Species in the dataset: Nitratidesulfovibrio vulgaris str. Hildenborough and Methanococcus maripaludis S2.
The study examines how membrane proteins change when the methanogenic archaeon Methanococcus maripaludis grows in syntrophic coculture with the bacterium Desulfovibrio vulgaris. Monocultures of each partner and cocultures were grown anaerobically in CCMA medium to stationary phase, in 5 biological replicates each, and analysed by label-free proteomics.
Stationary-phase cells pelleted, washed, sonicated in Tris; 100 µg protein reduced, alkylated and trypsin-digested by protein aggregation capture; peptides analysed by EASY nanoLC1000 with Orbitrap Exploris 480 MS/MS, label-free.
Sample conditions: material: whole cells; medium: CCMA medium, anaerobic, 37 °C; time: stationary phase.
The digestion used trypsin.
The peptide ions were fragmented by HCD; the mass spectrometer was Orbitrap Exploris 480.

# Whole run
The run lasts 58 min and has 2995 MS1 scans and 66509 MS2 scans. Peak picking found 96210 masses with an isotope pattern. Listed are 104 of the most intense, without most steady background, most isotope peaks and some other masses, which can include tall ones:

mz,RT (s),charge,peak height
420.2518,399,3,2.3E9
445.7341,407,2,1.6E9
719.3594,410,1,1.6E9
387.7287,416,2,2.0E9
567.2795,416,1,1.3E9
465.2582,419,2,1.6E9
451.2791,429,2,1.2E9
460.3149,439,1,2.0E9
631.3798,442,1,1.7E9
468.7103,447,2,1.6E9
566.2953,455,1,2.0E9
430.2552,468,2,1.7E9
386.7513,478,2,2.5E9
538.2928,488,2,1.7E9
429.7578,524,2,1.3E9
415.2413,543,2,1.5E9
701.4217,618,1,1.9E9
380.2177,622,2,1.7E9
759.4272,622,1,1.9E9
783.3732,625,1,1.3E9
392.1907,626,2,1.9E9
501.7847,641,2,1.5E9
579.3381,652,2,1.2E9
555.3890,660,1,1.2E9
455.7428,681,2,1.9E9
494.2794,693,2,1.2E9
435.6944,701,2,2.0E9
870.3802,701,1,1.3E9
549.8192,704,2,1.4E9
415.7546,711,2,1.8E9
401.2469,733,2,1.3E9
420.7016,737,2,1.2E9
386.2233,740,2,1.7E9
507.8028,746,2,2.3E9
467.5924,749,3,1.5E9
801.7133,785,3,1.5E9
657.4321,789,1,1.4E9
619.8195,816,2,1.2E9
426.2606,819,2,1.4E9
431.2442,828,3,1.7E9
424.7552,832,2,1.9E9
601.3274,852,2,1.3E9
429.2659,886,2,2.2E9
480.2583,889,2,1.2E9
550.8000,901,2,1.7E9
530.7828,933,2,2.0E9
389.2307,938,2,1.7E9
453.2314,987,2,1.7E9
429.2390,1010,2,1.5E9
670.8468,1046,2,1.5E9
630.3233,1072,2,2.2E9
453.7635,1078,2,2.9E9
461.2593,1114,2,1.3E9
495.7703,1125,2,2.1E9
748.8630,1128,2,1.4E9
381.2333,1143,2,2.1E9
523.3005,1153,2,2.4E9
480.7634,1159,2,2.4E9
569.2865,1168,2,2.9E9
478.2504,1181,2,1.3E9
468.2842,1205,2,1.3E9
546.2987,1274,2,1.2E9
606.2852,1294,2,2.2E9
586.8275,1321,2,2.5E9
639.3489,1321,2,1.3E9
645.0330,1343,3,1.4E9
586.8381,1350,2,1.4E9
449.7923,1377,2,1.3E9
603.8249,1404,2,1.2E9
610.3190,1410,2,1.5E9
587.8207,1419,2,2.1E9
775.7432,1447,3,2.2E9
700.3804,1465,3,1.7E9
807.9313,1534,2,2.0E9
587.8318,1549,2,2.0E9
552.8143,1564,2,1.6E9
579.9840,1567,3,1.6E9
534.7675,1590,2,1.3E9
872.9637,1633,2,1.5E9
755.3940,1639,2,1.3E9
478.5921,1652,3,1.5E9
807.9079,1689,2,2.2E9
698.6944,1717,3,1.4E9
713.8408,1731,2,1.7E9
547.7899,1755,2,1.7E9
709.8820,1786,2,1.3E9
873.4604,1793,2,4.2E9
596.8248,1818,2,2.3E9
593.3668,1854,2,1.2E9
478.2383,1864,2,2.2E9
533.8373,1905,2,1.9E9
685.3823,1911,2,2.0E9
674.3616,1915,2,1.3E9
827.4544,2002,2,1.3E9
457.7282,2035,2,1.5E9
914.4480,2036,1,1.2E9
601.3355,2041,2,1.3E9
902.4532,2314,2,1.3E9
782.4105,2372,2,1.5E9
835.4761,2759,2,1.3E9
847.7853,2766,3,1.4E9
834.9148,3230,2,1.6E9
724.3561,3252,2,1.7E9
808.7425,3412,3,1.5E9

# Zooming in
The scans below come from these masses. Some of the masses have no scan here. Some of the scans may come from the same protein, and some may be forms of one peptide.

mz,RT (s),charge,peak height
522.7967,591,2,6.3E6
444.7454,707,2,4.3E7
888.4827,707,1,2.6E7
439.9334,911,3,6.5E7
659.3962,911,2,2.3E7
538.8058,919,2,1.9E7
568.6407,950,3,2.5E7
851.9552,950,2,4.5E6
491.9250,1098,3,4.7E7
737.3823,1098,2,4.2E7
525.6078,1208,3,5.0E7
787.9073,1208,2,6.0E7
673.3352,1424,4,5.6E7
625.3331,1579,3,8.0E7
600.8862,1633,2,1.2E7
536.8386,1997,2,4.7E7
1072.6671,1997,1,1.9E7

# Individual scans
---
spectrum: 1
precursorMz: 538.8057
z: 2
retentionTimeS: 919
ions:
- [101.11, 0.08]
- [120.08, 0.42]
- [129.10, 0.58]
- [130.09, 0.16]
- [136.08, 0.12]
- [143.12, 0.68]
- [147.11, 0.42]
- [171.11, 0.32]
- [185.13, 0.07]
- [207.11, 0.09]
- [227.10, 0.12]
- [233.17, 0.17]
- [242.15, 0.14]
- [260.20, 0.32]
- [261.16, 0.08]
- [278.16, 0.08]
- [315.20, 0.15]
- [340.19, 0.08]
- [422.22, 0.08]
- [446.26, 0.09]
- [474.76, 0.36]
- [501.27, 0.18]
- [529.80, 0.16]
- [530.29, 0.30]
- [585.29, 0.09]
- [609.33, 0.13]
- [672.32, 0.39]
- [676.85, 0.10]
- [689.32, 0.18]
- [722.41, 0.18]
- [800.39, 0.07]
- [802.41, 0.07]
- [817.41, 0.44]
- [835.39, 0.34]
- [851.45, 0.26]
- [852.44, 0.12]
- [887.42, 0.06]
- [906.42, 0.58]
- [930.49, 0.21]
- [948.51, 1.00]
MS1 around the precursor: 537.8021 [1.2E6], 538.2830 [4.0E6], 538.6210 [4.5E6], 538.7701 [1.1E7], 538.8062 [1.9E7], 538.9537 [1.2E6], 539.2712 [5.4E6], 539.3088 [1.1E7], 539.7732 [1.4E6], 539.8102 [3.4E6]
Leading candidate: KPELYGEIK [firm]
Marked peaks:
- 101.11: a1
- 129.10: y1-H2O
- 130.09: y1-NH3
- 136.08: immonium Y
- 147.11: y1
- 227.10: int. PE
- 260.20: y2
- 340.19: int. PEL
- 446.26: y4
- 474.76: y8++
- 529.80: p-H2O++
- 530.29: p-NH3++
- 609.33: y5
- 689.32: int. PELYGE
- 722.41: y6
- 800.39: b7-NH3
- 817.41: b7
- 851.45: y7
- 930.49: b8
- 948.51: y8
Looks chimeric with: GIAYSYSSTK, 2+, precursor 538.77. Ions: b2 171.11, b3 242.15, y4 422.22, y5 585.29, y6 672.32, y7 835.39, y8 906.42

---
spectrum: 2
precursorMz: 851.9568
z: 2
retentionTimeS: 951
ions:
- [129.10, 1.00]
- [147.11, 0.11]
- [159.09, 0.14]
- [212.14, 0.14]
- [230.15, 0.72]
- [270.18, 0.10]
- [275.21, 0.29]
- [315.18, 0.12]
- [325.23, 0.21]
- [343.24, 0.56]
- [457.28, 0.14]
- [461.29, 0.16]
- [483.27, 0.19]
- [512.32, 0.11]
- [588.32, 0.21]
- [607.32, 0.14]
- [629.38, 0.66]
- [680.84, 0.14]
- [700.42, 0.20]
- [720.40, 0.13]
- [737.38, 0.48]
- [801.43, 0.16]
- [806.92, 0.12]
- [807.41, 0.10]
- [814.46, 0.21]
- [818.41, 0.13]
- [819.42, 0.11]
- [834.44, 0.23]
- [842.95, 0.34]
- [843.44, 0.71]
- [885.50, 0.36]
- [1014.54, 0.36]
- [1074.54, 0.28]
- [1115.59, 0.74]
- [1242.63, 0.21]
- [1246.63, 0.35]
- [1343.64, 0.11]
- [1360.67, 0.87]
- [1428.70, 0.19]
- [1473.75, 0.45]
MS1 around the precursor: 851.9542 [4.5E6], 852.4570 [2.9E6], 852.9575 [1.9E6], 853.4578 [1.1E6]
Leading candidate: TKINMTEANAPAWKK [firm]
Marked peaks:
- 129.10: y1-H2O
- 147.11: y1
- 159.09: immonium W
- 212.14: b2-H2O
- 230.15: b2
- 275.21: y2
- 315.18: int. WK
- 325.23: b3-H2O
- 343.24: b3
- 457.28: b4
- 461.29: y3
- 483.27: int. PAWK
- 588.32: b5
- 629.38: y5
- 680.84: y12++
- 700.42: y6
- 737.38: y13++
- 801.43: y14++
- 814.46: y7
- 818.41: b7
- 842.95: p-H2O++
- 843.44: p-NH3++
- 885.50: y8
- 1014.54: y9
- 1074.54: b10
- 1115.59: y10
- 1242.63: b12
- 1246.63: y11
- 1343.64: y12-NH3
- 1360.67: y12
- 1428.70: b13
- 1473.75: y13

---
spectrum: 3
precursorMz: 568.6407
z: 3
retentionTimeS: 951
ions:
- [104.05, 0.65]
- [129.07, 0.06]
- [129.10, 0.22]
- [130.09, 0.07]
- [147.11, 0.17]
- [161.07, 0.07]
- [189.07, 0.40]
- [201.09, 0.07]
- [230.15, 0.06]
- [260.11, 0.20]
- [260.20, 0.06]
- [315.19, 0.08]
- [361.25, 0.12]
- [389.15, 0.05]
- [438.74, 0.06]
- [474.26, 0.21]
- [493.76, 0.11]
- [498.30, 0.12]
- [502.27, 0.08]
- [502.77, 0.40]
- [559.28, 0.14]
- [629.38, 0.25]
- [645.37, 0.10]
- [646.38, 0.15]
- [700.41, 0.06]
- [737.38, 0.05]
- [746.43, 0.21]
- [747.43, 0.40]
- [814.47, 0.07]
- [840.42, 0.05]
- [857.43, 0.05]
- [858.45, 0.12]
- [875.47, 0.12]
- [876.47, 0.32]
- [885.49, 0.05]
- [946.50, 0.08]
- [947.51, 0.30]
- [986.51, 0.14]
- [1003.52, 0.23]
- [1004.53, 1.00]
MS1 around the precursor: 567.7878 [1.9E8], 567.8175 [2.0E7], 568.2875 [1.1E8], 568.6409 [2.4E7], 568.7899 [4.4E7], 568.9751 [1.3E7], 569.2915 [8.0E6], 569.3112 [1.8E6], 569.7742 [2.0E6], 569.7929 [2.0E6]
Leading candidate: TKINMTEANAPAWKK picked at isotope +1 [good]
Marked peaks:
- 104.05: immonium M
- 129.10: y1-H2O
- 130.09: y1-NH3
- 147.11: y1
- 230.15: b2
- 315.19: y5++
- 629.38: y5
- 700.41: y6
- 737.38: y13++
- 814.47: y7
- 885.49: y8

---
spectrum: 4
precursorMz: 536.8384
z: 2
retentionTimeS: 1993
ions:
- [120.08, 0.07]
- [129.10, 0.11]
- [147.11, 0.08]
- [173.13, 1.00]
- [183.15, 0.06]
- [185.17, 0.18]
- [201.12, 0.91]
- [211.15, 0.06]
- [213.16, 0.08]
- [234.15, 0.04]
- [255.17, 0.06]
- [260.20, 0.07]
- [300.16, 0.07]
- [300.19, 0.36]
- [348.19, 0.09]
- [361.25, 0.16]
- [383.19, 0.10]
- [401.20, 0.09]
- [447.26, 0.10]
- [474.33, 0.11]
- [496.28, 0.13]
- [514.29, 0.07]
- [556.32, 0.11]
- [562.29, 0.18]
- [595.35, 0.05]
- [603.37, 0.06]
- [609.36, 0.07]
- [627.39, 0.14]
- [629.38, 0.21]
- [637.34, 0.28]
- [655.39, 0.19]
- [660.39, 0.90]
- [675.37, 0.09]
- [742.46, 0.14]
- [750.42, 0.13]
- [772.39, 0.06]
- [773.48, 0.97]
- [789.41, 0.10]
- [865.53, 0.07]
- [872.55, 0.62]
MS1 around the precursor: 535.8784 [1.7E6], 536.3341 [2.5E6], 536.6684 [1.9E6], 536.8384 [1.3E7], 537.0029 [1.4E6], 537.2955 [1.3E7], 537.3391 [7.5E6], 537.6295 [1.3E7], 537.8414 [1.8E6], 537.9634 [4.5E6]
Leading candidate: SLVLGEITIK [firm]
Marked peaks:
- 129.10: y1-H2O
- 147.11: y1
- 173.13: a2
- 185.17: int. LV-CO
- 201.12: b2
- 213.16: int. LV
- 260.20: y2
- 300.16: int. LGE
- 300.19: b3
- 361.25: y3
- 401.20: int. GEIT
- 474.33: y4
- 603.37: y5
- 660.39: y6
- 773.48: y7
- 872.55: y8
Looks chimeric with: KVFFDIANLDVNSK, 3+, precursor 537.29. Ions: y2 234.15, y3 348.19, y4 447.26, y5 562.29, b5 637.34, y6 675.37, b6 750.42, y7 789.41

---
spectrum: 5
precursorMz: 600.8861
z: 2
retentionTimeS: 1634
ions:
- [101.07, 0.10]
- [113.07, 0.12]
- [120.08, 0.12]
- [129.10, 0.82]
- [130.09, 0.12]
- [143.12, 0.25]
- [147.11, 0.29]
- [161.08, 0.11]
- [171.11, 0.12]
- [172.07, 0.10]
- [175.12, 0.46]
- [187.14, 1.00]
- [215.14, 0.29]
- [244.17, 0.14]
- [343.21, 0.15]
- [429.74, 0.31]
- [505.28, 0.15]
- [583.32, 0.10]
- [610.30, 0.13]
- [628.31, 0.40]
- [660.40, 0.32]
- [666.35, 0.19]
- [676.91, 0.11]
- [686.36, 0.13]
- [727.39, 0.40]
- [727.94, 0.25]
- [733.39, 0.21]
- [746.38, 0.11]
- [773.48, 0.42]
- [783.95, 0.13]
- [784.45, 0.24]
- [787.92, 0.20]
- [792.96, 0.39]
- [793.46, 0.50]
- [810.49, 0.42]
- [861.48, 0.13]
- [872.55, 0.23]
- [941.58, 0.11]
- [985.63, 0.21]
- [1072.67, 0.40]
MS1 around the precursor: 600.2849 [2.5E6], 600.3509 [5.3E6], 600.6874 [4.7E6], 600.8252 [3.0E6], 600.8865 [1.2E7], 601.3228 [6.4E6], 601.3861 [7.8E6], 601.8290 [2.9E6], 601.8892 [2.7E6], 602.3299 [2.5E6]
Compared with scan 4, the neutral mass is about 128.10 Da heavier. The peaks in common include scan 4's y1, y6, y7 and y8.
Leading candidate: KSLVLGEITIK [firm]
Marked peaks:
- 129.10: y1-H2O
- 130.09: y1-NH3
- 147.11: y1
- 660.40: y6
- 773.48: y7
- 872.55: y8
- 941.58: b9
- 985.63: y9
- 1072.67: y10
Looks chimeric with: ENRLDVVSGVLDNQKLDQTTR, 4+, precursor 600.82. Ions: y1 175.12, y4 505.28, b5 628.31, y6 733.39, y7 861.48

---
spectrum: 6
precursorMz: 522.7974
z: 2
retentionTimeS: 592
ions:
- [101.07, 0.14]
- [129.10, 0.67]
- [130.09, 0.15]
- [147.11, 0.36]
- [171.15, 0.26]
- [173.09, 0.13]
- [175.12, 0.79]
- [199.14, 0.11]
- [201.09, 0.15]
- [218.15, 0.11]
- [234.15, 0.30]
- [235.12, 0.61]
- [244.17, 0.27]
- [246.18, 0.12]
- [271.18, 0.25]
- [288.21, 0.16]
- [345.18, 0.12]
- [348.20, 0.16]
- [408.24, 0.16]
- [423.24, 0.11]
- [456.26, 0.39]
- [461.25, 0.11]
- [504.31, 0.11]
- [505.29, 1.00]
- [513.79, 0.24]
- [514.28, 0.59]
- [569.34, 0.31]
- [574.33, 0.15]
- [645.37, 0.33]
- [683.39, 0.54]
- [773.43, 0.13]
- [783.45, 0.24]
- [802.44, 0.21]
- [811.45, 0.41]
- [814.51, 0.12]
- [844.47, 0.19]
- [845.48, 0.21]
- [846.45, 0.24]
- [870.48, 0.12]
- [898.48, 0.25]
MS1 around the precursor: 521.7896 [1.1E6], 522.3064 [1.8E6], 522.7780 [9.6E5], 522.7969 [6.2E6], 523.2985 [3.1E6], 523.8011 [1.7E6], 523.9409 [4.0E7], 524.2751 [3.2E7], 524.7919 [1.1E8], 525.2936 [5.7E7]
Leading candidate: RGIELNQSK [firm]
Marked peaks:
- 101.07: immonium Q
- 129.10: y1-H2O
- 130.09: y1-NH3
- 147.11: y1
- 234.15: y2
- 345.18: y3-NH3
- 456.26: b4
- 513.79: p-H2O++
- 514.28: p-NH3++
- 569.34: b5
- 683.39: b6
- 783.45: a7
- 811.45: b7
- 870.48: a8
- 898.48: b8
Looks chimeric with: AEAQALQASR, 2+, precursor 522.78. Ions: y1 175.12, b2 201.09, y4 461.25, y5 574.33, y6 645.37, y7 773.43, y8 844.47

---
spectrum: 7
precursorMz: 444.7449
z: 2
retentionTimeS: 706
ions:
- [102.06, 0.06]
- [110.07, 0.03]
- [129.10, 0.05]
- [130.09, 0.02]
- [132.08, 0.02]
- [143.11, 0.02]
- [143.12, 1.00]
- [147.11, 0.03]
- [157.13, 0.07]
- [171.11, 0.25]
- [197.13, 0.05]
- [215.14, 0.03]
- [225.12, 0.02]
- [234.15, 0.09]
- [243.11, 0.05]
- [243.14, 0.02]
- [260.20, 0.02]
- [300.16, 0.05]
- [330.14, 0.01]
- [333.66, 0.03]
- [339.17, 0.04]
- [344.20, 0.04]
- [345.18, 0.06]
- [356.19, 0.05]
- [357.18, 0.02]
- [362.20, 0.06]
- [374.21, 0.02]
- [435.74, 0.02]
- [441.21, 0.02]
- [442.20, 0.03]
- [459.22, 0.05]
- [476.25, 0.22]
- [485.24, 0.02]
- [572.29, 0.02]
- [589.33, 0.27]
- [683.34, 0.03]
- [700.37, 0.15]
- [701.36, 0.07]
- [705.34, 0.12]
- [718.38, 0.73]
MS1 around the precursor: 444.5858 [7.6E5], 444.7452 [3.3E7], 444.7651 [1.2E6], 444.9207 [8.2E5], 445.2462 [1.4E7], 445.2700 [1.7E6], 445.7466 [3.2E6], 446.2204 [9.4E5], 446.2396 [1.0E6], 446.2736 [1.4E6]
Relative to scan 6, the neutral mass is about 156.11 Da lighter. The peaks in common include that scan's y1 and y2. Moved by the same mass: that scan's b4 to 300.16 (b3 here).
Leading candidate: GIELNQSK [firm]
Marked peaks:
- 102.06: immonium E
- 129.10: y1-H2O
- 130.09: y1-NH3
- 143.12: a2
- 147.11: y1
- 171.11: b2
- 215.14: int. IE-CO
- 225.12: int. IE-H2O
- 234.15: y2
- 243.11: int. NQ
- 243.14: int. IE
- 300.16: b3
- 330.14: int. NQS
- 344.20: y3-H2O
- 345.18: y3-NH3
- 356.19: int. LNQ
- 362.20: y3
- 435.74: p-H2O++
- 459.22: y4-NH3
- 476.25: y4
- 485.24: int. ELNQ
- 589.33: y5
- 700.37: y6-H2O
- 718.38: y6

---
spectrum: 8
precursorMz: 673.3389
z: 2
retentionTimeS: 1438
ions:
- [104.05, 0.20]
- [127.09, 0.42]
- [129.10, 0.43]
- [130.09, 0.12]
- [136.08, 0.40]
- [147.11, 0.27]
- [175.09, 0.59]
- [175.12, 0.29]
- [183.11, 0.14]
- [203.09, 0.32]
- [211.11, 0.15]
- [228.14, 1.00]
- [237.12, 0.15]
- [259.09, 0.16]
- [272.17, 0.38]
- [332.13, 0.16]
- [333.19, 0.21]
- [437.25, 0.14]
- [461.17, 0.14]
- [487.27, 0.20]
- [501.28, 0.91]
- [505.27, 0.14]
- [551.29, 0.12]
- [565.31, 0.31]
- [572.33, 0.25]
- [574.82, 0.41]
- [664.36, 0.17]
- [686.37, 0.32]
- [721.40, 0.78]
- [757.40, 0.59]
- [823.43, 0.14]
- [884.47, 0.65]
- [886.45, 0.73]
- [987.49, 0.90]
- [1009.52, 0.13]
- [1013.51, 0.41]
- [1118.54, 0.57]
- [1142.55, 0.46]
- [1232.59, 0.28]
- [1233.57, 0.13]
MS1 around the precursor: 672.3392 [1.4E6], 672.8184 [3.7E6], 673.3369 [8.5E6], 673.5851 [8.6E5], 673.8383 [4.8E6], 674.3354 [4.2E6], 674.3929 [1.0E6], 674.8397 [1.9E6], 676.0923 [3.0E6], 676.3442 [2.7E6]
Leading candidate: INMTEANAPAWK [firm]
Marked peaks:
- 104.05: immonium M
- 129.10: y1-H2O
- 130.09: y1-NH3
- 147.11: y1
- 211.11: b2-NH3
- 228.14: b2
- 333.19: y2
- 501.28: y4
- 572.33: y5
- 686.37: y6
- 757.40: y7
- 886.45: y8
- 987.49: y9
- 1118.54: y10
- 1232.59: y11

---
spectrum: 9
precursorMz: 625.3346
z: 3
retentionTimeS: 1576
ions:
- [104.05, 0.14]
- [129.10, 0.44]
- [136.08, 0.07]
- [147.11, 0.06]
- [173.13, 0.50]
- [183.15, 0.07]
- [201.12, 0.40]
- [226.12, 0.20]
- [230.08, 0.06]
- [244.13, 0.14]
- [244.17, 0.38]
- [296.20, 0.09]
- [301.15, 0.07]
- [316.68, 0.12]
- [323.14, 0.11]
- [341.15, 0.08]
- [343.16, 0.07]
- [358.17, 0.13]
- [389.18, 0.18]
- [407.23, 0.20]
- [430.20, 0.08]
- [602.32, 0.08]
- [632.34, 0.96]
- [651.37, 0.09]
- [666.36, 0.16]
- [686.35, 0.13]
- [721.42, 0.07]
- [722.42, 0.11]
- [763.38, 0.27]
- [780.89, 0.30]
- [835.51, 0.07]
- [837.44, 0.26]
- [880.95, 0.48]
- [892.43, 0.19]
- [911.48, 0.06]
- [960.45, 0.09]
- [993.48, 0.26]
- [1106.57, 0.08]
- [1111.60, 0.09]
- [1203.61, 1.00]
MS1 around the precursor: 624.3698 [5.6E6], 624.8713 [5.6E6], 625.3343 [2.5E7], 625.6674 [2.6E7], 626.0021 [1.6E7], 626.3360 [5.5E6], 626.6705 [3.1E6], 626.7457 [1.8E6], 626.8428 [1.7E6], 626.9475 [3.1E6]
Leading candidate: LSINDKPITEMPQYPK [firm]
Marked peaks:
- 104.05: immonium M
- 129.10: y1-H2O
- 136.08: immonium Y
- 147.11: y1
- 173.13: a2
- 201.12: b2
- 226.12: int. PQ
- 230.08: int. ND
- 244.13: int. DK
- 244.17: y2
- 296.20: b3-H2O
- 316.68: y5++
- 343.16: int. IND
- 358.17: int. NDK
- 389.18: int. PQY
- 407.23: y3
- 430.20: int. SIND
- 602.32: y10++
- 632.34: y5
- 666.36: y11++
- 763.38: y6
- 780.89: y13++
- 837.44: y14++
- 880.95: y15++
- 892.43: y7
- 993.48: y8
- 1106.57: y9
- 1111.60: b10
- 1203.61: y10

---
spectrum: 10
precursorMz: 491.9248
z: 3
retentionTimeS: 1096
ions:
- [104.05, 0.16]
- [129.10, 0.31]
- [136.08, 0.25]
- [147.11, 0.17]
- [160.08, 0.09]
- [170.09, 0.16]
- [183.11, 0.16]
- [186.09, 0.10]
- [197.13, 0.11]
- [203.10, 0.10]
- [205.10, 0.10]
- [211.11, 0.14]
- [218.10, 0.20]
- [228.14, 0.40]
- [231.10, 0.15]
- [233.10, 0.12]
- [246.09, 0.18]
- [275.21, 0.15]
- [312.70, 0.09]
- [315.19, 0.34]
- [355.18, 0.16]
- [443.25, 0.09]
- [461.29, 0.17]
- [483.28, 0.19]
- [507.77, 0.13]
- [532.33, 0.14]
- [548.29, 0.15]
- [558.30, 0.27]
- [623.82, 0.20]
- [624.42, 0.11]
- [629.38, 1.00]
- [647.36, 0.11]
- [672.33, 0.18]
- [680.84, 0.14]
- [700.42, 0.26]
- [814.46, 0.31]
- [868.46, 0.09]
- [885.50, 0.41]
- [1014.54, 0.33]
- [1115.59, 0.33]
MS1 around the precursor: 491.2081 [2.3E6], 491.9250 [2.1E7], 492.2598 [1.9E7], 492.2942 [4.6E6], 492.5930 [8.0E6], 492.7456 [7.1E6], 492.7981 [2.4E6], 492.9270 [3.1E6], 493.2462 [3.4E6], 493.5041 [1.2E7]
Compared with scan 8, the neutral mass is about 128.09 Da heavier. The peaks in common include scan 8's b2 and y1. Moved by the same mass: scan 8's y2 to 461.29 (y3 here), y4 to 629.38 (y5 here), y5 to 700.42 (y6 here), y6 to 814.46 (y7 here), y7 to 885.50 (y8 here).
Leading candidate: INMTEANAPAWKK [firm]
Marked peaks:
- 104.05: immonium M
- 129.10: y1-H2O
- 147.11: y1
- 186.09: int. AN
- 203.10: int. TE-CO
- 205.10: int. MT-CO
- 211.11: b2-NH3
- 218.10: int. NM-CO
- 228.14: b2
- 231.10: int. TE
- 233.10: int. MT
- 246.09: int. NM
- 275.21: y2
- 315.19: y5++
- 355.18: int. PAW
- 443.25: y8++
- 461.29: y3
- 483.28: int. PAWK
- 507.77: y9++
- 532.33: y4
- 558.30: y10++
- 623.82: y11++
- 629.38: y5
- 672.33: y12-NH3++
- 680.84: y12++
- 700.42: y6
- 814.46: y7
- 868.46: y8-NH3
- 885.50: y8
- 1014.54: y9
- 1115.59: y10

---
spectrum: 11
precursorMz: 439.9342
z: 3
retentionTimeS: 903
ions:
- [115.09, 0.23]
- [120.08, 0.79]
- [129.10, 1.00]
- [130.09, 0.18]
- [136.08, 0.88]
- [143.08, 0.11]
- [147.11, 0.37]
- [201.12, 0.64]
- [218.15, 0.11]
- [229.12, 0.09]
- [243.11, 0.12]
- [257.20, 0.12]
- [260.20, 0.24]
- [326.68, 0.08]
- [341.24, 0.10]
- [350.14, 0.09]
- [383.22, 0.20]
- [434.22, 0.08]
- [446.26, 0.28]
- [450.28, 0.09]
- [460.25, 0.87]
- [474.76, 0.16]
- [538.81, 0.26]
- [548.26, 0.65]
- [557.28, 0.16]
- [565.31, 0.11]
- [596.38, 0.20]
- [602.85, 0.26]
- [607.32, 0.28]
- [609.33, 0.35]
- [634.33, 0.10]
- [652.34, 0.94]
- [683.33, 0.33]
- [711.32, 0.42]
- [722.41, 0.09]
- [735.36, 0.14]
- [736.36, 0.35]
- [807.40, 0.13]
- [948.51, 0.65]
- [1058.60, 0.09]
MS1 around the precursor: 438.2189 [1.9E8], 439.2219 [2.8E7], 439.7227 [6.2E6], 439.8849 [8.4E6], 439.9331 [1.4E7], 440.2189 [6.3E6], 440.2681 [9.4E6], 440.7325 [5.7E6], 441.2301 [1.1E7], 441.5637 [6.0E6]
Compared with scan 1, this peptide measures about 241.18 Da heavier. The peaks in common include scan 1's y1, y2, y4, y5, y6, y8 and y8++. Moved by the same mass: scan 1's b7 to 1058.60 (b9 here).
Leading candidate: IKKPELYGEIK [firm]
Marked peaks:
- 129.10: y1-H2O
- 130.09: y1-NH3
- 136.08: immonium Y
- 147.11: y1
- 260.20: y2
- 350.14: int. YGE
- 446.26: y4
- 474.76: y8++
- 538.81: y9++
- 596.38: b5
- 602.85: y10++
- 609.33: y5
- 722.41: y6
- 948.51: y8
- 1058.60: b9
Looks chimeric with: NRYNYFGGQAK, 3+, precursor 439.88. Ions: y2 218.15, b3 434.22, y5 460.25, b4 548.26, y6 607.32, b5 711.32

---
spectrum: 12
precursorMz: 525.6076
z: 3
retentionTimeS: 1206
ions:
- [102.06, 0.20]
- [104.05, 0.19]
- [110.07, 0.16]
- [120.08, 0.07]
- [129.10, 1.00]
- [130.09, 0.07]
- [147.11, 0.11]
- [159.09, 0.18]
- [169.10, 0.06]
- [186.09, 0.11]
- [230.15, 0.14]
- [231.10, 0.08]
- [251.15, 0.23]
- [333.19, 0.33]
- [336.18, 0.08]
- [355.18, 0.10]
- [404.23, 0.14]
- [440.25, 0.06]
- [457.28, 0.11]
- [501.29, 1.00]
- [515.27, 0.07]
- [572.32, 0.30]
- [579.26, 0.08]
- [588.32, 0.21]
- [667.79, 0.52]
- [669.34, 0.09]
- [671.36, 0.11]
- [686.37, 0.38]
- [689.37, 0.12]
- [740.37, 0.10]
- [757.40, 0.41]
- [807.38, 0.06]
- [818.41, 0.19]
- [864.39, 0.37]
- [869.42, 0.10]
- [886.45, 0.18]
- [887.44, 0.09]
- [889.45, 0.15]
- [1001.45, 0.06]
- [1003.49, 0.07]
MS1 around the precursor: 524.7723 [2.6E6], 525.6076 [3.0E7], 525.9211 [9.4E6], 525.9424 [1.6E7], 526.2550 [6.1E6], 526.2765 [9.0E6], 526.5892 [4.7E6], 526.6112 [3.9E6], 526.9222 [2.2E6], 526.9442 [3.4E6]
Compared with scan 2, the neutral mass is about 128.10 Da lighter. The peaks in common include scan 2's b2, b4, b5, b7 and y1. Moved by the same mass: that scan's y3 to 333.19 (y2 here), y6 to 572.32 (y5 here), y7 to 686.37 (y6 here), y8 to 757.40 (y7 here), y9 to 886.45 (y8 here).
Leading candidate: TKINMTEANAPAWK [firm]
Marked peaks:
- 102.06: immonium E
- 104.05: immonium M
- 129.10: y1-H2O
- 130.09: y1-NH3
- 147.11: y1
- 159.09: immonium W
- 169.10: int. AP
- 186.09: int. AN
- 230.15: b2
- 231.10: int. TE
- 251.15: y4++
- 333.19: y2
- 336.18: b6-H2O++
- 355.18: int. PAW
- 404.23: y3
- 440.25: b4-NH3
- 457.28: b4
- 572.32: y5
- 588.32: b5
- 669.34: y6-NH3
- 671.36: b6-H2O
- 686.37: y6
- 689.37: b6
- 757.40: y7
- 818.41: b7
- 869.42: y8-NH3
- 886.45: y8
- 889.45: b8
- 1003.49: b9

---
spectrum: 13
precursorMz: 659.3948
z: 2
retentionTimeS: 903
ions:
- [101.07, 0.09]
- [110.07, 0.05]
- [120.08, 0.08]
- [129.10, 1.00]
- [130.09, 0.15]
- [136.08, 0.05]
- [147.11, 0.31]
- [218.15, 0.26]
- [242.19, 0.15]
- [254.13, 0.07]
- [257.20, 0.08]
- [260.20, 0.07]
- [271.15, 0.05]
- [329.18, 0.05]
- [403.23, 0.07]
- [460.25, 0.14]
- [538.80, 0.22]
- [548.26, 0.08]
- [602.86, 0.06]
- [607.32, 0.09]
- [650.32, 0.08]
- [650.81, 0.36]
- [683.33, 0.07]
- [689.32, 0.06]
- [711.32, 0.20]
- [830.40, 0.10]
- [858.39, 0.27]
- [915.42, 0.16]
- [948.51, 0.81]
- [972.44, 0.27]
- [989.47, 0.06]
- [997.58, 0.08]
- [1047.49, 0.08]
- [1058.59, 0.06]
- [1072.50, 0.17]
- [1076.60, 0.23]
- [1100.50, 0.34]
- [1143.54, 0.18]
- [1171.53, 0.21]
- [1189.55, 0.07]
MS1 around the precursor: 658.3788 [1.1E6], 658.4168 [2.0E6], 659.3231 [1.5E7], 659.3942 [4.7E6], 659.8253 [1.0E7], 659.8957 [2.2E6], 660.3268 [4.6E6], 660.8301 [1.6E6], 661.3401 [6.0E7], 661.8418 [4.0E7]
Same neutral mass as scan 11, at another charge and at about the same time. Recurring here: that scan's b9, y1, y2, y8, y9++ and y10++.
Leading candidate: IKKPELYGEIK [firm]
Marked peaks:
- 129.10: y1-H2O
- 130.09: y1-NH3
- 136.08: immonium Y
- 147.11: y1
- 242.19: b2
- 260.20: y2
- 538.80: y9++
- 602.86: y10++
- 689.32: int. PELYGE
- 948.51: y8
- 1058.59: b9
- 1076.60: y9
Looks chimeric with: NRYNYFGGQAK, 2+, precursor 659.32. Ions: y2 218.15, b2 271.15, y4 403.23, y5 460.25, b4 548.26, y6 607.32, b5 711.32, b6 858.39, b7 915.42, b8 972.44, y9 1047.49, b9 1100.50, b10 1171.53

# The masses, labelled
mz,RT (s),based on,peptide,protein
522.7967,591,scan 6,RGIELNQSK,fwdF
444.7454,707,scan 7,GIELNQSK,fwdF
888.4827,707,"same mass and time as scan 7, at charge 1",GIELNQSK,fwdF
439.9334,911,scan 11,IKKPELYGEIK,fwdF
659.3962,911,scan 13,IKKPELYGEIK,fwdF
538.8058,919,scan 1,KPELYGEIK,fwdF
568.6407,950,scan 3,TKINMTEANAPAWKK picked at isotope +1,fwdF
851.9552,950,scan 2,TKINMTEANAPAWKK,fwdF
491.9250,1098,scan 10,INMTEANAPAWKK,fwdF
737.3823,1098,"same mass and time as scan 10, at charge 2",INMTEANAPAWKK,fwdF
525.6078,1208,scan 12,TKINMTEANAPAWK,fwdF
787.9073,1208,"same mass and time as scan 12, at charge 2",TKINMTEANAPAWK,fwdF
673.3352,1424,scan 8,INMTEANAPAWK,fwdF
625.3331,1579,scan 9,LSINDKPITEMPQYPK,fwdF
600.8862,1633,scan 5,KSLVLGEITIK,fwdF
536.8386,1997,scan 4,SLVLGEITIK,fwdF
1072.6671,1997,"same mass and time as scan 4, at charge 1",SLVLGEITIK,fwdF

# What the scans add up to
- Scans 1, 2, 3, 4, 5, 6, 7, 8, 9, 10, 11, 12 and 13: 11 peptides of Tungsten containing formylmethanofuran dehydrogenase, subunit F (fwdF, Q6LXV1, Methanococcus maripaludis). These scans cover residues 88-103, 106-114, 140-150, 222-232 and 331-345 of its 352 residues.